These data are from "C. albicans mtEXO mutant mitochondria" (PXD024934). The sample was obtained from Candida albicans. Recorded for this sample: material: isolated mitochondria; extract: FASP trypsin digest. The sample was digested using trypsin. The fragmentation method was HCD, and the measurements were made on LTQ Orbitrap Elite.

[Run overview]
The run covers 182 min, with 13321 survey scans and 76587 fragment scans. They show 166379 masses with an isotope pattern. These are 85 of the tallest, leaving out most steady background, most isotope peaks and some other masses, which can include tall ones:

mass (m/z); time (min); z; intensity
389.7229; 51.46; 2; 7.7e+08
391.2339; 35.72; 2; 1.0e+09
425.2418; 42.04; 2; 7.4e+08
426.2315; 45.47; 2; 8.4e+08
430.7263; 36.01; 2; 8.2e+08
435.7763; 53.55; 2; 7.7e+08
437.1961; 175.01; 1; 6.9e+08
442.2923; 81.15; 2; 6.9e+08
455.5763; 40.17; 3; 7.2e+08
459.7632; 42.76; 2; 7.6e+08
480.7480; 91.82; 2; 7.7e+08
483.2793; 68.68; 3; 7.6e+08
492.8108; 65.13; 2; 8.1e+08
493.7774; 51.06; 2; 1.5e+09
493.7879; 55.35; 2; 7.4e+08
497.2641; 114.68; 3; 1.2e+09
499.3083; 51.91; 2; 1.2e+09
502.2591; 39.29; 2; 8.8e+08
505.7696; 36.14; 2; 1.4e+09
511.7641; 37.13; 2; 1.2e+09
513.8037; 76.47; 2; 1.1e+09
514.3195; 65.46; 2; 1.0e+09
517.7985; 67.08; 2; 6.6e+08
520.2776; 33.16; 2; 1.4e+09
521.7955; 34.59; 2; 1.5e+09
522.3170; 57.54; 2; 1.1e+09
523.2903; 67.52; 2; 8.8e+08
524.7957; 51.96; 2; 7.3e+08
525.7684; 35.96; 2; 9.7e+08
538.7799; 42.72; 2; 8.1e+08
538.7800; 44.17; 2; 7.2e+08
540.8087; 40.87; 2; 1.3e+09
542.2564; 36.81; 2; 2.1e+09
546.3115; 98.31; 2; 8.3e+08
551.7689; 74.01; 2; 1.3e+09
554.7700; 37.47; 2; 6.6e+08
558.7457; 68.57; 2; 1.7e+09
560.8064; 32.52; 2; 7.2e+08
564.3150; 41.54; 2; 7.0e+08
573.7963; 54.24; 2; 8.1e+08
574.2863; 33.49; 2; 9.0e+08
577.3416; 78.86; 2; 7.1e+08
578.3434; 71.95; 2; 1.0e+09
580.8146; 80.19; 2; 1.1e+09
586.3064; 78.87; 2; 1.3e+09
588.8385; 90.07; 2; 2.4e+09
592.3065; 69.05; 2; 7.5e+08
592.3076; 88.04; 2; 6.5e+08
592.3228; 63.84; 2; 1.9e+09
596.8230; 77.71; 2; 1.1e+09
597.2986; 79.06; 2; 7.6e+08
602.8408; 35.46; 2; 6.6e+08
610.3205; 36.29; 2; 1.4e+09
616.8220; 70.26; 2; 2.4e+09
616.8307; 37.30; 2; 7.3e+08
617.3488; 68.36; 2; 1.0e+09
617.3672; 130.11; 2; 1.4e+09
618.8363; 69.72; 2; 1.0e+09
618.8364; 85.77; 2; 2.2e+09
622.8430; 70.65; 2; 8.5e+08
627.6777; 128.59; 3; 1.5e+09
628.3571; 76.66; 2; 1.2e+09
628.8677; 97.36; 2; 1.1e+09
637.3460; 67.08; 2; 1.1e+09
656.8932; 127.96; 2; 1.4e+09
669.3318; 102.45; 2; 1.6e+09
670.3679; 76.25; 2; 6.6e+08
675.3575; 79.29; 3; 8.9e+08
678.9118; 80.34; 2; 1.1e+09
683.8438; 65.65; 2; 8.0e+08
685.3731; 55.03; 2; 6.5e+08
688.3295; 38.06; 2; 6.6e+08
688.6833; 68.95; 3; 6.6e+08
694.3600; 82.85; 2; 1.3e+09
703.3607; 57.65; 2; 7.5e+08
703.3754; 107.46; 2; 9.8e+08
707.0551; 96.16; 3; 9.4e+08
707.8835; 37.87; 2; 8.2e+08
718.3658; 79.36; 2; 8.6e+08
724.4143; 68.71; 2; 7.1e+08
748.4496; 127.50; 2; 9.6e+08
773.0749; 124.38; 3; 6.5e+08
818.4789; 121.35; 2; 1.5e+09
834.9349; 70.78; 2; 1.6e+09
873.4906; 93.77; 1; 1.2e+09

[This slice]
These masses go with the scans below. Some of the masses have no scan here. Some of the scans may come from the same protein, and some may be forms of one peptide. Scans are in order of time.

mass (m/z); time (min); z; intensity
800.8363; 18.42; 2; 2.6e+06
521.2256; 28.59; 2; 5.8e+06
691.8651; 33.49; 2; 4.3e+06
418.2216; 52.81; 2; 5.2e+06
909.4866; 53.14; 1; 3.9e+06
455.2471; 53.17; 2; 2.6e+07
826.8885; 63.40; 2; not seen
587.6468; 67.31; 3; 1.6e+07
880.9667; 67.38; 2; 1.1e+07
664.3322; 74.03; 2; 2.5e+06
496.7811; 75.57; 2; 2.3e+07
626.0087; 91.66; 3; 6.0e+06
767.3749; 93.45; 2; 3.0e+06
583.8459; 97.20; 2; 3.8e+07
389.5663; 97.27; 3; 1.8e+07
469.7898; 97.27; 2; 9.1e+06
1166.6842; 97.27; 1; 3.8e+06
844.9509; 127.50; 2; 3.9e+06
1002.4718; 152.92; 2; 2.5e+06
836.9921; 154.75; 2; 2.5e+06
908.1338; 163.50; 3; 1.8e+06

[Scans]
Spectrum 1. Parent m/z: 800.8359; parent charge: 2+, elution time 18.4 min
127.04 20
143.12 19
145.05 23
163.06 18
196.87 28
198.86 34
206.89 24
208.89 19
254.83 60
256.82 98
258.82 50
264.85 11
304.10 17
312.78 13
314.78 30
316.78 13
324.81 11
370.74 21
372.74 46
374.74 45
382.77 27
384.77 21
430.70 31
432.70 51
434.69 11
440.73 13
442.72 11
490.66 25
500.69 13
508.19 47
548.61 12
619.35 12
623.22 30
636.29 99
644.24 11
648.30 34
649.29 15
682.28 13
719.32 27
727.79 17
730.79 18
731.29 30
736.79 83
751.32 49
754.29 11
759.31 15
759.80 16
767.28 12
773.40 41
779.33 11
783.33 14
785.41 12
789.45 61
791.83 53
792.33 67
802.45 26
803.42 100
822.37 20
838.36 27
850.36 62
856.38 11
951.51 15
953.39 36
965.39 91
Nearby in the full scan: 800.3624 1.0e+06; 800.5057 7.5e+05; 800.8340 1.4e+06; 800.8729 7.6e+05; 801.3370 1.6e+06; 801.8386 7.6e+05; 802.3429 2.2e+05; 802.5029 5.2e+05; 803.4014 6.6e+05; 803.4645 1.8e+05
Explained peaks: 965.39 b9
Ranked matches:
  KESSSDESDDEDKK picked at isotope +2 | 0.30
From: RRM domain-containing protein (CAALFM_C100160CA, Q5AB84), if the peptide is right

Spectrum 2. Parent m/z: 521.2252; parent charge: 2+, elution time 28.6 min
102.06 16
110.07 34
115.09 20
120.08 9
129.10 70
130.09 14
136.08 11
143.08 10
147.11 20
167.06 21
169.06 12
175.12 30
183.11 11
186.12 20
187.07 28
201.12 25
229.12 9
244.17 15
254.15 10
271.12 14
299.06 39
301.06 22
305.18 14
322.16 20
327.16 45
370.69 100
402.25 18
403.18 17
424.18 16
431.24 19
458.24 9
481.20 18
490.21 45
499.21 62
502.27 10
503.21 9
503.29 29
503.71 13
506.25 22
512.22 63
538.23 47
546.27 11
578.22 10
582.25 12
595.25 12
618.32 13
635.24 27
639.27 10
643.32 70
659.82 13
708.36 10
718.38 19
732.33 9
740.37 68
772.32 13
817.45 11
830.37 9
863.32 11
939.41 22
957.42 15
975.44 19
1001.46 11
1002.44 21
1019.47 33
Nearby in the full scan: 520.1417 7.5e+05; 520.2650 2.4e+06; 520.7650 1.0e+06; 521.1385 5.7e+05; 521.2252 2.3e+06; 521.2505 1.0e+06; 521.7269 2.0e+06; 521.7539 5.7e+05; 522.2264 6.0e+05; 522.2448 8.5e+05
Explained peaks: no assignments
Ranked matches: no confident match

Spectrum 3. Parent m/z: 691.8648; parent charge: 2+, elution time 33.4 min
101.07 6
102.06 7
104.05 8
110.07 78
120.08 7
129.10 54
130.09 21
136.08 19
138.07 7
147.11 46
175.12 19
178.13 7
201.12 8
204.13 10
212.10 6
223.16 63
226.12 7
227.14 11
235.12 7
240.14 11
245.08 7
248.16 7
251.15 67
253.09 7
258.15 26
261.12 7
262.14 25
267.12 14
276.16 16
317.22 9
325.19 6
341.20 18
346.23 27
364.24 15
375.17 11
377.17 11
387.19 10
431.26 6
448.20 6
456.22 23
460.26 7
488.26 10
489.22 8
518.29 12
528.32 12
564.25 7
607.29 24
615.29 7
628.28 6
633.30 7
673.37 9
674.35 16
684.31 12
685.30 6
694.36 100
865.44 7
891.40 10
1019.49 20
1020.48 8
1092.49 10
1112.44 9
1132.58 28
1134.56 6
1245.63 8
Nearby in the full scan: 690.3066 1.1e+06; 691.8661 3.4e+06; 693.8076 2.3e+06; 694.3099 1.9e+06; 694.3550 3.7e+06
Explained peaks: 147.11 y1; 276.16 y2; 518.29 y4; 633.30 y5; 891.40 y7; 1019.49 y8; 1132.58 y9; 251.15 b2; 364.24 b3; 865.44 b7; 129.10 y1-H2O; 130.09 y1-NH3; 258.15 y2-H2O; 387.19 y3-H2O; 615.29 y5-H2O; 346.23 b3-H2O; 223.16 a2; 245.08 internal ED; 102.06 immonium E; 110.07 immonium H
Ranked matches:
  HLIKEEDIEEK | 0.99
From: Prokaryotic-type class I peptide chain release factors domain-containing protein (CAALFM_C206260WA, Q59P48)

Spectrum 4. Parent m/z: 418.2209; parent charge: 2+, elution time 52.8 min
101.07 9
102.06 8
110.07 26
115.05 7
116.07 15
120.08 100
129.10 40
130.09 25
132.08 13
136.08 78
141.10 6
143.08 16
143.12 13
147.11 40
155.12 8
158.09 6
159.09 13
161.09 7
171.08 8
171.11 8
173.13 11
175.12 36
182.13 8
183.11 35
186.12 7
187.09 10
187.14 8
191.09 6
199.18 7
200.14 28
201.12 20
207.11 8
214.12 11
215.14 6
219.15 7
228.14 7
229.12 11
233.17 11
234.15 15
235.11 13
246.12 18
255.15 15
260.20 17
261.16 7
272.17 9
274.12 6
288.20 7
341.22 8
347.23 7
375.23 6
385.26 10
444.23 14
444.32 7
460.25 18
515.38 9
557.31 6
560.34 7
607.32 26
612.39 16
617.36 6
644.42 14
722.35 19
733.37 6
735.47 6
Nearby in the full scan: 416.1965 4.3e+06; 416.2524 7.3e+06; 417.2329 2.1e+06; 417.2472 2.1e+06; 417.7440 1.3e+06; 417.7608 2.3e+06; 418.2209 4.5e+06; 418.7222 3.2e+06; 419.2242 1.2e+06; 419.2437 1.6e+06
Explained peaks: 175.12 y1; 272.17 y2; 460.25 y4; 607.32 y5; 722.35 y6; 229.12 b2; 158.09 y1-NH3; 255.15 y2-NH3; 201.12 a2; 120.08 immonium F
Ranked matches:
  LDFSTPR | 0.99
From: RRM domain-containing protein (CAALFM_C100160CA, Q5AB84)

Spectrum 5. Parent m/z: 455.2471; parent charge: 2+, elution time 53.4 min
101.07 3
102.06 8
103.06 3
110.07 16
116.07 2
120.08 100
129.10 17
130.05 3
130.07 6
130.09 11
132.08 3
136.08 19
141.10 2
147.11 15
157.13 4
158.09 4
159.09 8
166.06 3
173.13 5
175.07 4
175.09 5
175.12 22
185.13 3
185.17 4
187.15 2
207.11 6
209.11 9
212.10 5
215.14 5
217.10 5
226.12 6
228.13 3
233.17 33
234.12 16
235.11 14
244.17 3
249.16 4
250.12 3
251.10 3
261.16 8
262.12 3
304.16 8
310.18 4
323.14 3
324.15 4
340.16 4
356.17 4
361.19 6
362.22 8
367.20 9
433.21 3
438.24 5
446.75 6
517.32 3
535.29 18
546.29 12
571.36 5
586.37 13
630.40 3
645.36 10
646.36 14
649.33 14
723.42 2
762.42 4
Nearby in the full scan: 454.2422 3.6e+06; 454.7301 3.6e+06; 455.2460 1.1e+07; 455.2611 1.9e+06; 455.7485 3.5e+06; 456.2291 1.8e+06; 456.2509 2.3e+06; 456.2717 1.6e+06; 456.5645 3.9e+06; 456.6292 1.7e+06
Explained peaks: 147.11 y1; 310.18 y2; 367.20 y3; 438.24 y4; 535.29 y5; 649.33 y6; 762.42 y7; 261.16 b2; 129.10 y1-H2O; 130.09 y1-NH3; 233.17 a2; 212.10 internal NP; 226.12 internal PAG; 228.13 internal LN; 340.16 internal NPAG; 120.08 immonium F; 136.08 immonium Y
Ranked matches:
  FLNPAGYK | 0.99
From: Large ribosomal subunit protein eL32 (RPL32, A0A1D8PPN6)
Probable co-eluting peptide: NFVLEER, charge 2, m/z 453.74; its peaks: 175.12 y1; 262.12 b2; 304.16 y2; 361.19 b3; 433.21 y3; 546.29 y4; 645.36 y5

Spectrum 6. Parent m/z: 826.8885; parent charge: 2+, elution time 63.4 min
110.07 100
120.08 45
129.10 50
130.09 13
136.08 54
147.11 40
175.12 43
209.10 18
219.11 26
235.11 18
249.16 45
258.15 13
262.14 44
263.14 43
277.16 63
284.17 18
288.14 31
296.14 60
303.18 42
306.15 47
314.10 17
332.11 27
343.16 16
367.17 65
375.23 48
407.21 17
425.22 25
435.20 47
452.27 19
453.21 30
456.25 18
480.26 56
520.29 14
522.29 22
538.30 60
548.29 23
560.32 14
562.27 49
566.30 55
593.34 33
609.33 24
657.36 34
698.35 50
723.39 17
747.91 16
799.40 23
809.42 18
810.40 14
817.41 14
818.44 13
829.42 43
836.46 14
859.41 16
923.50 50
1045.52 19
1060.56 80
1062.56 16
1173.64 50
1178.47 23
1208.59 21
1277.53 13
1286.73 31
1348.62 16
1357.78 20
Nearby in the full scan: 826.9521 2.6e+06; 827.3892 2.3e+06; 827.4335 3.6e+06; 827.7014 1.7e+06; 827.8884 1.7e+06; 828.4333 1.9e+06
Explained peaks: 147.11 y1; 657.36 y6; 859.41 y8; 1045.52 y10; 1208.59 y11; 332.11 b3; 129.10 y1-H2O; 130.09 y1-NH3; 258.15 y2-NH3; 314.10 b3-H2O; 136.08 immonium Y
Ranked matches:
  ESDIYSVSDPEGVQK | 0.90
From: Serine/threonine-protein kinase RIO2 (RIO2, Q5A396)
Probable co-eluting peptide: TGHALLHSLYGQSLR, charge 2, m/z 826.95; its peaks: 175.12 y1; 296.14 b3; 367.17 b4; 480.26 b5; 560.32 y5; 593.34 b6; 723.39 y6; 923.50 y8; 1060.56 y9; 1173.64 y10; 1286.73 y11

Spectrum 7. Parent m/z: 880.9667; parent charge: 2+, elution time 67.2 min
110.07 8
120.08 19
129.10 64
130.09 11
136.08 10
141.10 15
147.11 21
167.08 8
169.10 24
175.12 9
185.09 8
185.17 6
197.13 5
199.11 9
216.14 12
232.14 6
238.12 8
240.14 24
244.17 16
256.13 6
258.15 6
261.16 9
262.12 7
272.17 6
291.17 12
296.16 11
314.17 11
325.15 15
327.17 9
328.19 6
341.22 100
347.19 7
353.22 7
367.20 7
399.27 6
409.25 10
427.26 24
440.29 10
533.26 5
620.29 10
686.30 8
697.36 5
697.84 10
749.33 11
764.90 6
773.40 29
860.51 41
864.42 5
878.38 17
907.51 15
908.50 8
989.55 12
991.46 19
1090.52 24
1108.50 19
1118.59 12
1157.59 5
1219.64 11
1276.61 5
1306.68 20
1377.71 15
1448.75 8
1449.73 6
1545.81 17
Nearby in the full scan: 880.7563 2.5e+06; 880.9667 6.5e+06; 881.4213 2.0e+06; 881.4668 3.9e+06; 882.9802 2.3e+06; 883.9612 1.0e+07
Explained peaks: 175.12 y1; 232.14 y2; 860.51 y8; 989.55 y9; 1118.59 y10; 1219.64 y11; 1306.68 y12; 1377.71 y13; 1448.75 y14; 1545.81 y15; 773.40 y15²⁺; 216.14 b2; 764.90 y15-NH3²⁺; 199.11 b2-NH3; 296.16 b3-NH3; 367.20 b4-NH3; 240.14 internal PAA; 327.17 internal PAAS; 120.08 immonium F
Ranked matches:
  SKPAASTEEPATLFVGR | 0.99
From: RRM domain-containing protein (CAALFM_C100160CA, Q5AB84)

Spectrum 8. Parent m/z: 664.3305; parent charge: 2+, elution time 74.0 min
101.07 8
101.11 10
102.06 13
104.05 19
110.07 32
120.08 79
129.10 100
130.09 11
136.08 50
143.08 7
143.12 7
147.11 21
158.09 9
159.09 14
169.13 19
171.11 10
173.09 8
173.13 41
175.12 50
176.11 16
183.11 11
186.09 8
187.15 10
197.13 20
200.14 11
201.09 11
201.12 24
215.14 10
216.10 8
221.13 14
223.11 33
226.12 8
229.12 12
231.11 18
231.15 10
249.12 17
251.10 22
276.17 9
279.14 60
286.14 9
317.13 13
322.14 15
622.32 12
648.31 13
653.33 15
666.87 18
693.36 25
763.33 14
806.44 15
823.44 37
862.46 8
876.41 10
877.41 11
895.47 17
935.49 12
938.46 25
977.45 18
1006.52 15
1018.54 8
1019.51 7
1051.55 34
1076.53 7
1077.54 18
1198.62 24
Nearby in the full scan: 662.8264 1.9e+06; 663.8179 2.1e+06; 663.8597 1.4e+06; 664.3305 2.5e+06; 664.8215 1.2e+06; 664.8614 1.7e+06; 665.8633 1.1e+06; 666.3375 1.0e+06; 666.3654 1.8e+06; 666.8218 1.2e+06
Explained peaks: 175.12 y1; 622.32 y6; 693.36 y7; 806.44 y8; 935.49 y9; 1006.52 y10; 1077.54 y11; 251.10 b2; 322.14 b3; 158.09 y1-NH3; 223.11 a2; 102.06 immonium E; 136.08 immonium Y
Ranked matches:
  SYAAEIASSVSSR | 0.99
From: Large ribosomal subunit protein eL32 (RPL32, A0A1D8PPN6)
Probable co-eluting peptide: KFLDGIYVSER, charge 2, m/z 663.86; its peaks: 276.17 b2; 653.33 y5; 823.44 y7; 938.46 y8; 1051.55 y9; 1198.62 y10

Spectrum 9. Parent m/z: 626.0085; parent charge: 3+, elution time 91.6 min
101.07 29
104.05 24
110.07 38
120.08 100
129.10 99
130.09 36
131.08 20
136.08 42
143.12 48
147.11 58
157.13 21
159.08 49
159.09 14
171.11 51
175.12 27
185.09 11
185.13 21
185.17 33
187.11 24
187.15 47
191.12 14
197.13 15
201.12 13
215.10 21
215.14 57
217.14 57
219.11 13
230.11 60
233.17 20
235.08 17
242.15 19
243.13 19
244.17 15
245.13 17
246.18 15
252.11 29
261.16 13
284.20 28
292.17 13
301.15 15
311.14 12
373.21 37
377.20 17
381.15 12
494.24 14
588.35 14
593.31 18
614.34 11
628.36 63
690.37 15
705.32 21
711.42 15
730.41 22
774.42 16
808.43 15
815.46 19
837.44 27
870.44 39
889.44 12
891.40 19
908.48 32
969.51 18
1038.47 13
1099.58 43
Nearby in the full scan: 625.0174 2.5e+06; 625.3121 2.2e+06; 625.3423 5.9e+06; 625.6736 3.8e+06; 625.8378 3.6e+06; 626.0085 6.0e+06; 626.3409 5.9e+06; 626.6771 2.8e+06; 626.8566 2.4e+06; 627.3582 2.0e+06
Explained peaks: 147.11 y1; 244.17 y5²⁺; 711.42 y7; 252.11 b2; 381.15 b3; 494.24 b4; 593.31 b5; 129.10 y1-H2O; 130.09 y1-NH3; 235.08 b2-NH3; 101.07 immonium Q; 104.05 immonium M; 110.07 immonium H
Ranked matches:
  NHELVPTQMIHSIGGLK picked at isotope +2 | 0.85
From: Serine/threonine-protein kinase RIO2 (RIO2, Q5A396)

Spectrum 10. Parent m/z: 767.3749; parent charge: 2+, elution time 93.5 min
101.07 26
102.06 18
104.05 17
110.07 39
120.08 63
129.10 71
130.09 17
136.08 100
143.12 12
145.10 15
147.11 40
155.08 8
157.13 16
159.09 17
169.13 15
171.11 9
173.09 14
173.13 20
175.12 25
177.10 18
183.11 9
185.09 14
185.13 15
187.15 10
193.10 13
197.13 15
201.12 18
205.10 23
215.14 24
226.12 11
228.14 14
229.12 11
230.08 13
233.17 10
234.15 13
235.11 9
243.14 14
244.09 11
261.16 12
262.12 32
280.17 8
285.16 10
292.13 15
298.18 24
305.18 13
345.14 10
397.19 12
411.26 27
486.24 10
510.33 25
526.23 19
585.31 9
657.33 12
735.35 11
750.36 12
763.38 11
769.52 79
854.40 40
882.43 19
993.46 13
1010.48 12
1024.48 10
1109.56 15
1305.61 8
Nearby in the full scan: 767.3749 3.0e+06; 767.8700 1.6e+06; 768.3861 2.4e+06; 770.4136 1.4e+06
Explained peaks: 147.11 y1; 735.35 y7; 882.43 y8; 1010.48 y9; 1109.56 y10; 205.10 b2; 262.12 b3; 129.10 y1-H2O; 130.09 y1-NH3; 201.12 y2-NH3; 993.46 y9-NH3; 177.10 a2; 101.07 immonium Q; 102.06 immonium E; 120.08 immonium F; 136.08 immonium Y
Ranked matches:
  GFGYVQFSSVDEAK | 0.90
From: RRM domain-containing protein (CAALFM_C100160CA, Q5AB84)

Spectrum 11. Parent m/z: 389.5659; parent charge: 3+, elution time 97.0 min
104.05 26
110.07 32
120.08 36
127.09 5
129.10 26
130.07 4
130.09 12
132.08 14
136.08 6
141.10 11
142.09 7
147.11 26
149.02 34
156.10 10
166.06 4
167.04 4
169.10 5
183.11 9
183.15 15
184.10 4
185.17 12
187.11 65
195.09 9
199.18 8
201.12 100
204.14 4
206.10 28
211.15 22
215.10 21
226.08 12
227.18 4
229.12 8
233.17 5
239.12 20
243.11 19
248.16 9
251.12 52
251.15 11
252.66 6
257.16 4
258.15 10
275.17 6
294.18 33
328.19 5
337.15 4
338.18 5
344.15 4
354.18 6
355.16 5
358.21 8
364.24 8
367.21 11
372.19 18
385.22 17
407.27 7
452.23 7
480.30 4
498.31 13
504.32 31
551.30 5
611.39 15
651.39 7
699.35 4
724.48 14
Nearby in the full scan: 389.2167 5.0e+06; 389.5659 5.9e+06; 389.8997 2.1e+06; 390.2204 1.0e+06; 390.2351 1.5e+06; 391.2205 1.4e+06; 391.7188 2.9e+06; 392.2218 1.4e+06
Explained peaks: 147.11 y1; 248.16 y2; 385.22 y3; 498.31 y4; 611.39 y5; 724.48 y6; 229.12 b2; 344.15 b3; 129.10 y1-H2O; 130.09 y1-NH3; 367.21 y3-H2O; 480.30 y4-H2O; 201.12 a2; 328.19 internal LDV; 364.24 internal LLH; 110.07 immonium H
Ranked matches:
  DLDVLLLHTK | 0.99
From: Large ribosomal subunit protein eL32 (RPL32, A0A1D8PPN6)

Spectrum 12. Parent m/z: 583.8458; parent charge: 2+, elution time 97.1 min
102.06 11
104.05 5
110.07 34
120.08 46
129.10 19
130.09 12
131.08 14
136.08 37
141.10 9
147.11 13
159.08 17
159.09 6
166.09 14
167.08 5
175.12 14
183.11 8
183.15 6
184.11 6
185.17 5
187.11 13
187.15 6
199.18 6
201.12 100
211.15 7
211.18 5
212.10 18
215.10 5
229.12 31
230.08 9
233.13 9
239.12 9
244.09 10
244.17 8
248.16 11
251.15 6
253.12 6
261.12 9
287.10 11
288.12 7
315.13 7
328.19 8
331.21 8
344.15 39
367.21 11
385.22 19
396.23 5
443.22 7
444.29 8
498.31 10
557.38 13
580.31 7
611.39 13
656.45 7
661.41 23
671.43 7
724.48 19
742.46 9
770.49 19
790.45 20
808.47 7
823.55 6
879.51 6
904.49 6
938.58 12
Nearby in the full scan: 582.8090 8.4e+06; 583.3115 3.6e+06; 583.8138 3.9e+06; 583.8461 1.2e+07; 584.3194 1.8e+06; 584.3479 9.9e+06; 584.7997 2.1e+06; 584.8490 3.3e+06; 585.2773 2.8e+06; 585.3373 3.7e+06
Same neutral mass as scan 11, at another charge and at about the same time. Shared peaks include that scan's b2, b3, y1, y2, y3, y4, y5 and y6.
Explained peaks: 147.11 y1; 248.16 y2; 385.22 y3; 498.31 y4; 611.39 y5; 724.48 y6; 823.55 y7; 938.58 y8; 229.12 b2; 344.15 b3; 443.22 b4; 129.10 y1-H2O; 130.09 y1-NH3; 367.21 y3-H2O; 201.12 a2; 328.19 internal LDV; 110.07 immonium H
Ranked matches:
  DLDVLLLHTK | 0.99
From: Large ribosomal subunit protein eL32 (RPL32, A0A1D8PPN6)

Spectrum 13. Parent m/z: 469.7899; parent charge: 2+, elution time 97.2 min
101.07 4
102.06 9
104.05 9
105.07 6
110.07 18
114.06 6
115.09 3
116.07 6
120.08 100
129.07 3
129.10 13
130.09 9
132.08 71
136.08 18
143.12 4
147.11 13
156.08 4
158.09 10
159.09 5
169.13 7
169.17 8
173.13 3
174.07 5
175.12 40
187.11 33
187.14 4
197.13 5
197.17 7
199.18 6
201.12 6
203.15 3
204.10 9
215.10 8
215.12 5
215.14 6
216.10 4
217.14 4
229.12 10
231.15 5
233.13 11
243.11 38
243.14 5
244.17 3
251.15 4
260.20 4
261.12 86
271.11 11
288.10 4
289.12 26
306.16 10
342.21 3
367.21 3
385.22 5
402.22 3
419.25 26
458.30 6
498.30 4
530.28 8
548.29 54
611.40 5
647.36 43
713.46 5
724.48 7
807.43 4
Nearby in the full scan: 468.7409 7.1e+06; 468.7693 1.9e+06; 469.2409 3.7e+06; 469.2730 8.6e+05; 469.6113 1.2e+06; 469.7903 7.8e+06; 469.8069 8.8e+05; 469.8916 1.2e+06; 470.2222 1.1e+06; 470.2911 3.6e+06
Against scan 11, this peptide measures about 228.11 Da lighter. The two peak together, so the shorter may have broken off the longer in the ion source. Recurring here: scan 11's y1, y3, y4, y5 and y6.
Explained peaks: 147.11 y1; 385.22 y3; 498.30 y4; 611.40 y5; 724.48 y6; 215.10 b2; 129.10 y1-H2O; 130.09 y1-NH3; 367.21 y3-H2O; 187.11 a2; 110.07 immonium H
Ranked matches:
  DVLLLHTK | 0.80
From: Large ribosomal subunit protein eL32 (RPL32, A0A1D8PPN6), if the peptide is right

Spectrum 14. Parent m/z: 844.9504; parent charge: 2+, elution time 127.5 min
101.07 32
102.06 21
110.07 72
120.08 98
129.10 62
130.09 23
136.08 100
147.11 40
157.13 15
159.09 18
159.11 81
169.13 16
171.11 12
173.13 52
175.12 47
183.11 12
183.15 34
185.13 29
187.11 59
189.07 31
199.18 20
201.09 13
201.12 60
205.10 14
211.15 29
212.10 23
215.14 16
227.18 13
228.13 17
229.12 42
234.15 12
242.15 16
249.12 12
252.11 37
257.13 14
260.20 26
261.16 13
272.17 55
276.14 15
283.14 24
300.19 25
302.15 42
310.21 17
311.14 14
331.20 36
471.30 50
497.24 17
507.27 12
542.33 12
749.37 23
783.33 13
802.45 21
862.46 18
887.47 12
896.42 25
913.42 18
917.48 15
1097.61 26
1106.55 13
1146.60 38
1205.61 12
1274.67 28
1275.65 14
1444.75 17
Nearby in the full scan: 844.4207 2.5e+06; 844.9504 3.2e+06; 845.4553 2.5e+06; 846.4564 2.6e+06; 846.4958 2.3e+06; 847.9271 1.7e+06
Explained peaks: 175.12 y1; 507.27 y4; 749.37 y6; 862.46 y7; 1146.60 y10; 1274.67 y11; 189.07 b2; 302.15 b3; 101.07 immonium Q; 120.08 immonium F
Ranked matches:
  GMLLQGNLLNQAFNR | 0.99
From: RING-type E3 ubiquitin transferase (DOA10, A0A1D8PR66)
Probable co-eluting peptide: SVLAEFEEMNVEHVNPYAPNLK, charge 3, m/z 844.09; its peaks: 147.11 y1; 187.11 b2; 260.20 y2; 300.19 b3; 471.30 y4; 542.33 y5; 802.45 y7

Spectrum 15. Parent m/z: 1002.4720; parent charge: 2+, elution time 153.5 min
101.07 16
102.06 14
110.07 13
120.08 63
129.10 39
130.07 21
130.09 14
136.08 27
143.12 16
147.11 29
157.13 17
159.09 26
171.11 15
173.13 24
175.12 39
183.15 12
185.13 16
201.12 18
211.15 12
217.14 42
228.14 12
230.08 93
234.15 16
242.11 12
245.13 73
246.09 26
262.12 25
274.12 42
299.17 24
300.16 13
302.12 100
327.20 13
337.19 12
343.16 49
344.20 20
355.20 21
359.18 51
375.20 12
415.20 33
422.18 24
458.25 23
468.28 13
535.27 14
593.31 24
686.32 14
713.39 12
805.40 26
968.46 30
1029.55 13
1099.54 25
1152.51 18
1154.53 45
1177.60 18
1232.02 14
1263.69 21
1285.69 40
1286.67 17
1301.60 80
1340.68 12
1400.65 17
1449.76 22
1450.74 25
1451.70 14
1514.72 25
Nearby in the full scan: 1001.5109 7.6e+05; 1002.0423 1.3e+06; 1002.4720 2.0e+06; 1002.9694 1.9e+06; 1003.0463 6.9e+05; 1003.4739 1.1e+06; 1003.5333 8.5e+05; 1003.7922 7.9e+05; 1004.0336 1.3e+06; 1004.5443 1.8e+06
Explained peaks: 175.12 y1; 422.18 y3; 535.27 y4; 805.40 y7; 968.46 y8; 1154.53 y10; 1301.60 y11; 1514.72 y13; 230.08 b2; 343.16 b3; 686.32 b6-NH3; 327.20 internal NVI; 375.20 internal NLF; 102.06 immonium E; 120.08 immonium F; 136.08 immonium Y
Ranked matches:
  DNLFNVFGEYGNVISC(cam)R | 0.99
From: RRM domain-containing protein (CAALFM_C100160CA, Q5AB84)

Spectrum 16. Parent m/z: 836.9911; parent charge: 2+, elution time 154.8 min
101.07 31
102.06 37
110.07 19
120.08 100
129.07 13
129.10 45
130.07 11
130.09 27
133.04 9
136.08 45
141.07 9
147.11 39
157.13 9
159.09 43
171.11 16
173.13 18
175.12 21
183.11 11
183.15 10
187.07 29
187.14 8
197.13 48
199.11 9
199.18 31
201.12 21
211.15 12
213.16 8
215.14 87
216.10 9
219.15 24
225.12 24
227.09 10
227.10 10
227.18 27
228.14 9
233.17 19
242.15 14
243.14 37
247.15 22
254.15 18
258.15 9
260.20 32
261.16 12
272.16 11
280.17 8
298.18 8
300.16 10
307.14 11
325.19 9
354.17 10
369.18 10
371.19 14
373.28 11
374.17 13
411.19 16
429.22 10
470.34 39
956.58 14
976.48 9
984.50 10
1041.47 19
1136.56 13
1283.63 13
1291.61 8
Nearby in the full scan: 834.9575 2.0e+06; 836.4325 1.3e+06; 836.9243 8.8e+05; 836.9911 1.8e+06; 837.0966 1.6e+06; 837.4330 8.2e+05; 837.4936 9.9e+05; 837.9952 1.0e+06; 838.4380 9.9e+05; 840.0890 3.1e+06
Explained peaks: 147.11 y1; 260.20 y2; 373.28 y3; 470.34 y4; 956.58 y8; 227.18 b2; 129.10 y1-H2O; 130.09 y1-NH3; 199.18 a2; 374.17 internal FPE; 101.07 immonium Q; 102.06 immonium E; 120.08 immonium F
Ranked matches:
  LLQQSFPEFIPLLK | 0.90
From: rRNA-processing protein (SAS10, A0A1D8PLN1)

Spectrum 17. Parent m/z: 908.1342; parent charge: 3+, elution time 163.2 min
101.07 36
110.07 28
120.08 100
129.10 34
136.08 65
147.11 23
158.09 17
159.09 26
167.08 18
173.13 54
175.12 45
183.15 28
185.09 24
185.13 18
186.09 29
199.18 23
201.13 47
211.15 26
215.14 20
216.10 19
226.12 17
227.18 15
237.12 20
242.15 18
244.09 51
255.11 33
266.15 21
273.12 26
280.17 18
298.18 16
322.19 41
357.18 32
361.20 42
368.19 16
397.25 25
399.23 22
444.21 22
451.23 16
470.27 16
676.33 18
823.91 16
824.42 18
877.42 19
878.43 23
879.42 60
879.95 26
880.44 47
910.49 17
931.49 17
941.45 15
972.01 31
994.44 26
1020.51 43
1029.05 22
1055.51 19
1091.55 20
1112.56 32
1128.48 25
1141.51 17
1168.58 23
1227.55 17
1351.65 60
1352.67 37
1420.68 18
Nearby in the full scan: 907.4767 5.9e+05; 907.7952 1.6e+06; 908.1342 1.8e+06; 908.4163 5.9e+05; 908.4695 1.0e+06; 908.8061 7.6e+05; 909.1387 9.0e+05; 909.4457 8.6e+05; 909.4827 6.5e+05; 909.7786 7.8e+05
Explained peaks: 175.12 y1; 361.20 y2; 877.42 y14²⁺; 1055.51 y17²⁺; 1168.58 y19²⁺; 186.09 b2; 273.12 b3; 255.11 b3-H2O; 368.19 b4-H2O; 158.09 a2; 101.07 immonium Q; 110.07 immonium H; 159.09 immonium W
Ranked matches:
  ANSIIIDQLPHINIDELTNMDWR picked at isotope +1 | 0.80
From: RING-type E3 ubiquitin transferase (DOA10, A0A1D8PR66), if the peptide is right

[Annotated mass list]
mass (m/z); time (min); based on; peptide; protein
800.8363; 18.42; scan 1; KESSSDESDDEDKK picked at isotope +2 (only a guess); RRM domain-containing protein (Q5AB84), if the peptide is right
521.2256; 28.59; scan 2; not assigned; -
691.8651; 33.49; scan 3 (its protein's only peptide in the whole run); HLIKEEDIEEK; Prokaryotic-type class I peptide chain release factors domain-containing protein (Q59P48) (rests on one peptide)
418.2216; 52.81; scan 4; LDFSTPR; RRM domain-containing protein (Q5AB84)
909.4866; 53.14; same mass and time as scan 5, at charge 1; FLNPAGYK; RPL32
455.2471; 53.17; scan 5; FLNPAGYK; RPL32
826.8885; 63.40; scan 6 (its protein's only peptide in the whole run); ESDIYSVSDPEGVQK; RIO2 (rests on one peptide)
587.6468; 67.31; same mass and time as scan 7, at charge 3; SKPAASTEEPATLFVGR; RRM domain-containing protein (Q5AB84)
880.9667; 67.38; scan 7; SKPAASTEEPATLFVGR; RRM domain-containing protein (Q5AB84)
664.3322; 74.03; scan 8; SYAAEIASSVSSR; RPL32
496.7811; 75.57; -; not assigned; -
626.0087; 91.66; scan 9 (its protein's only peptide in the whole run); NHELVPTQMIHSIGGLK picked at isotope +2; RIO2 (rests on one peptide)
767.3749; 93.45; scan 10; GFGYVQFSSVDEAK; RRM domain-containing protein (Q5AB84)
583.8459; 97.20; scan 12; DLDVLLLHTK; RPL32
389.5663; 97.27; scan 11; DLDVLLLHTK; RPL32
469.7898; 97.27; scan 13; DVLLLHTK (uncertain); RPL32, if the peptide is right
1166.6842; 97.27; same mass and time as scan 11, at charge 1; DLDVLLLHTK; RPL32
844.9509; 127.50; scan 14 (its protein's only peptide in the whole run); GMLLQGNLLNQAFNR; DOA10 (rests on one peptide)
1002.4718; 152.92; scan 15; DNLFNVFGEYGNVISC(cam)R; RRM domain-containing protein (Q5AB84)
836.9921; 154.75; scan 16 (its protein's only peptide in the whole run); LLQQSFPEFIPLLK; SAS10 (rests on one peptide)
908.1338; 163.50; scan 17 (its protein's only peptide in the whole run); ANSIIIDQLPHINIDELTNMDWR picked at isotope +1 (uncertain); DOA10, if the peptide is right (rests on one peptide)

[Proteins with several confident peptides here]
- Scans 4, 7, 10 and 15: 4 peptides of RRM domain-containing protein (CAALFM_C100160CA, Q5AB84). These scans cover residues 158-174, 284-300, 312-325 and 343-349 of its 400 residues. Scan 1 may belong here too.
- Scans 5, 8, 11 and 12: 3 peptides of Large ribosomal subunit protein eL32 (RPL32, A0A1D8PPN6). These scans cover residues 66-73 and 82-104 of its 131 residues. Scan 13 may belong here too.
- Scans 6 and 9: 2 peptides of Serine/threonine-protein kinase RIO2 (RIO2, Q5A396). These scans cover residues 61-77 and 139-153 of its 467 residues.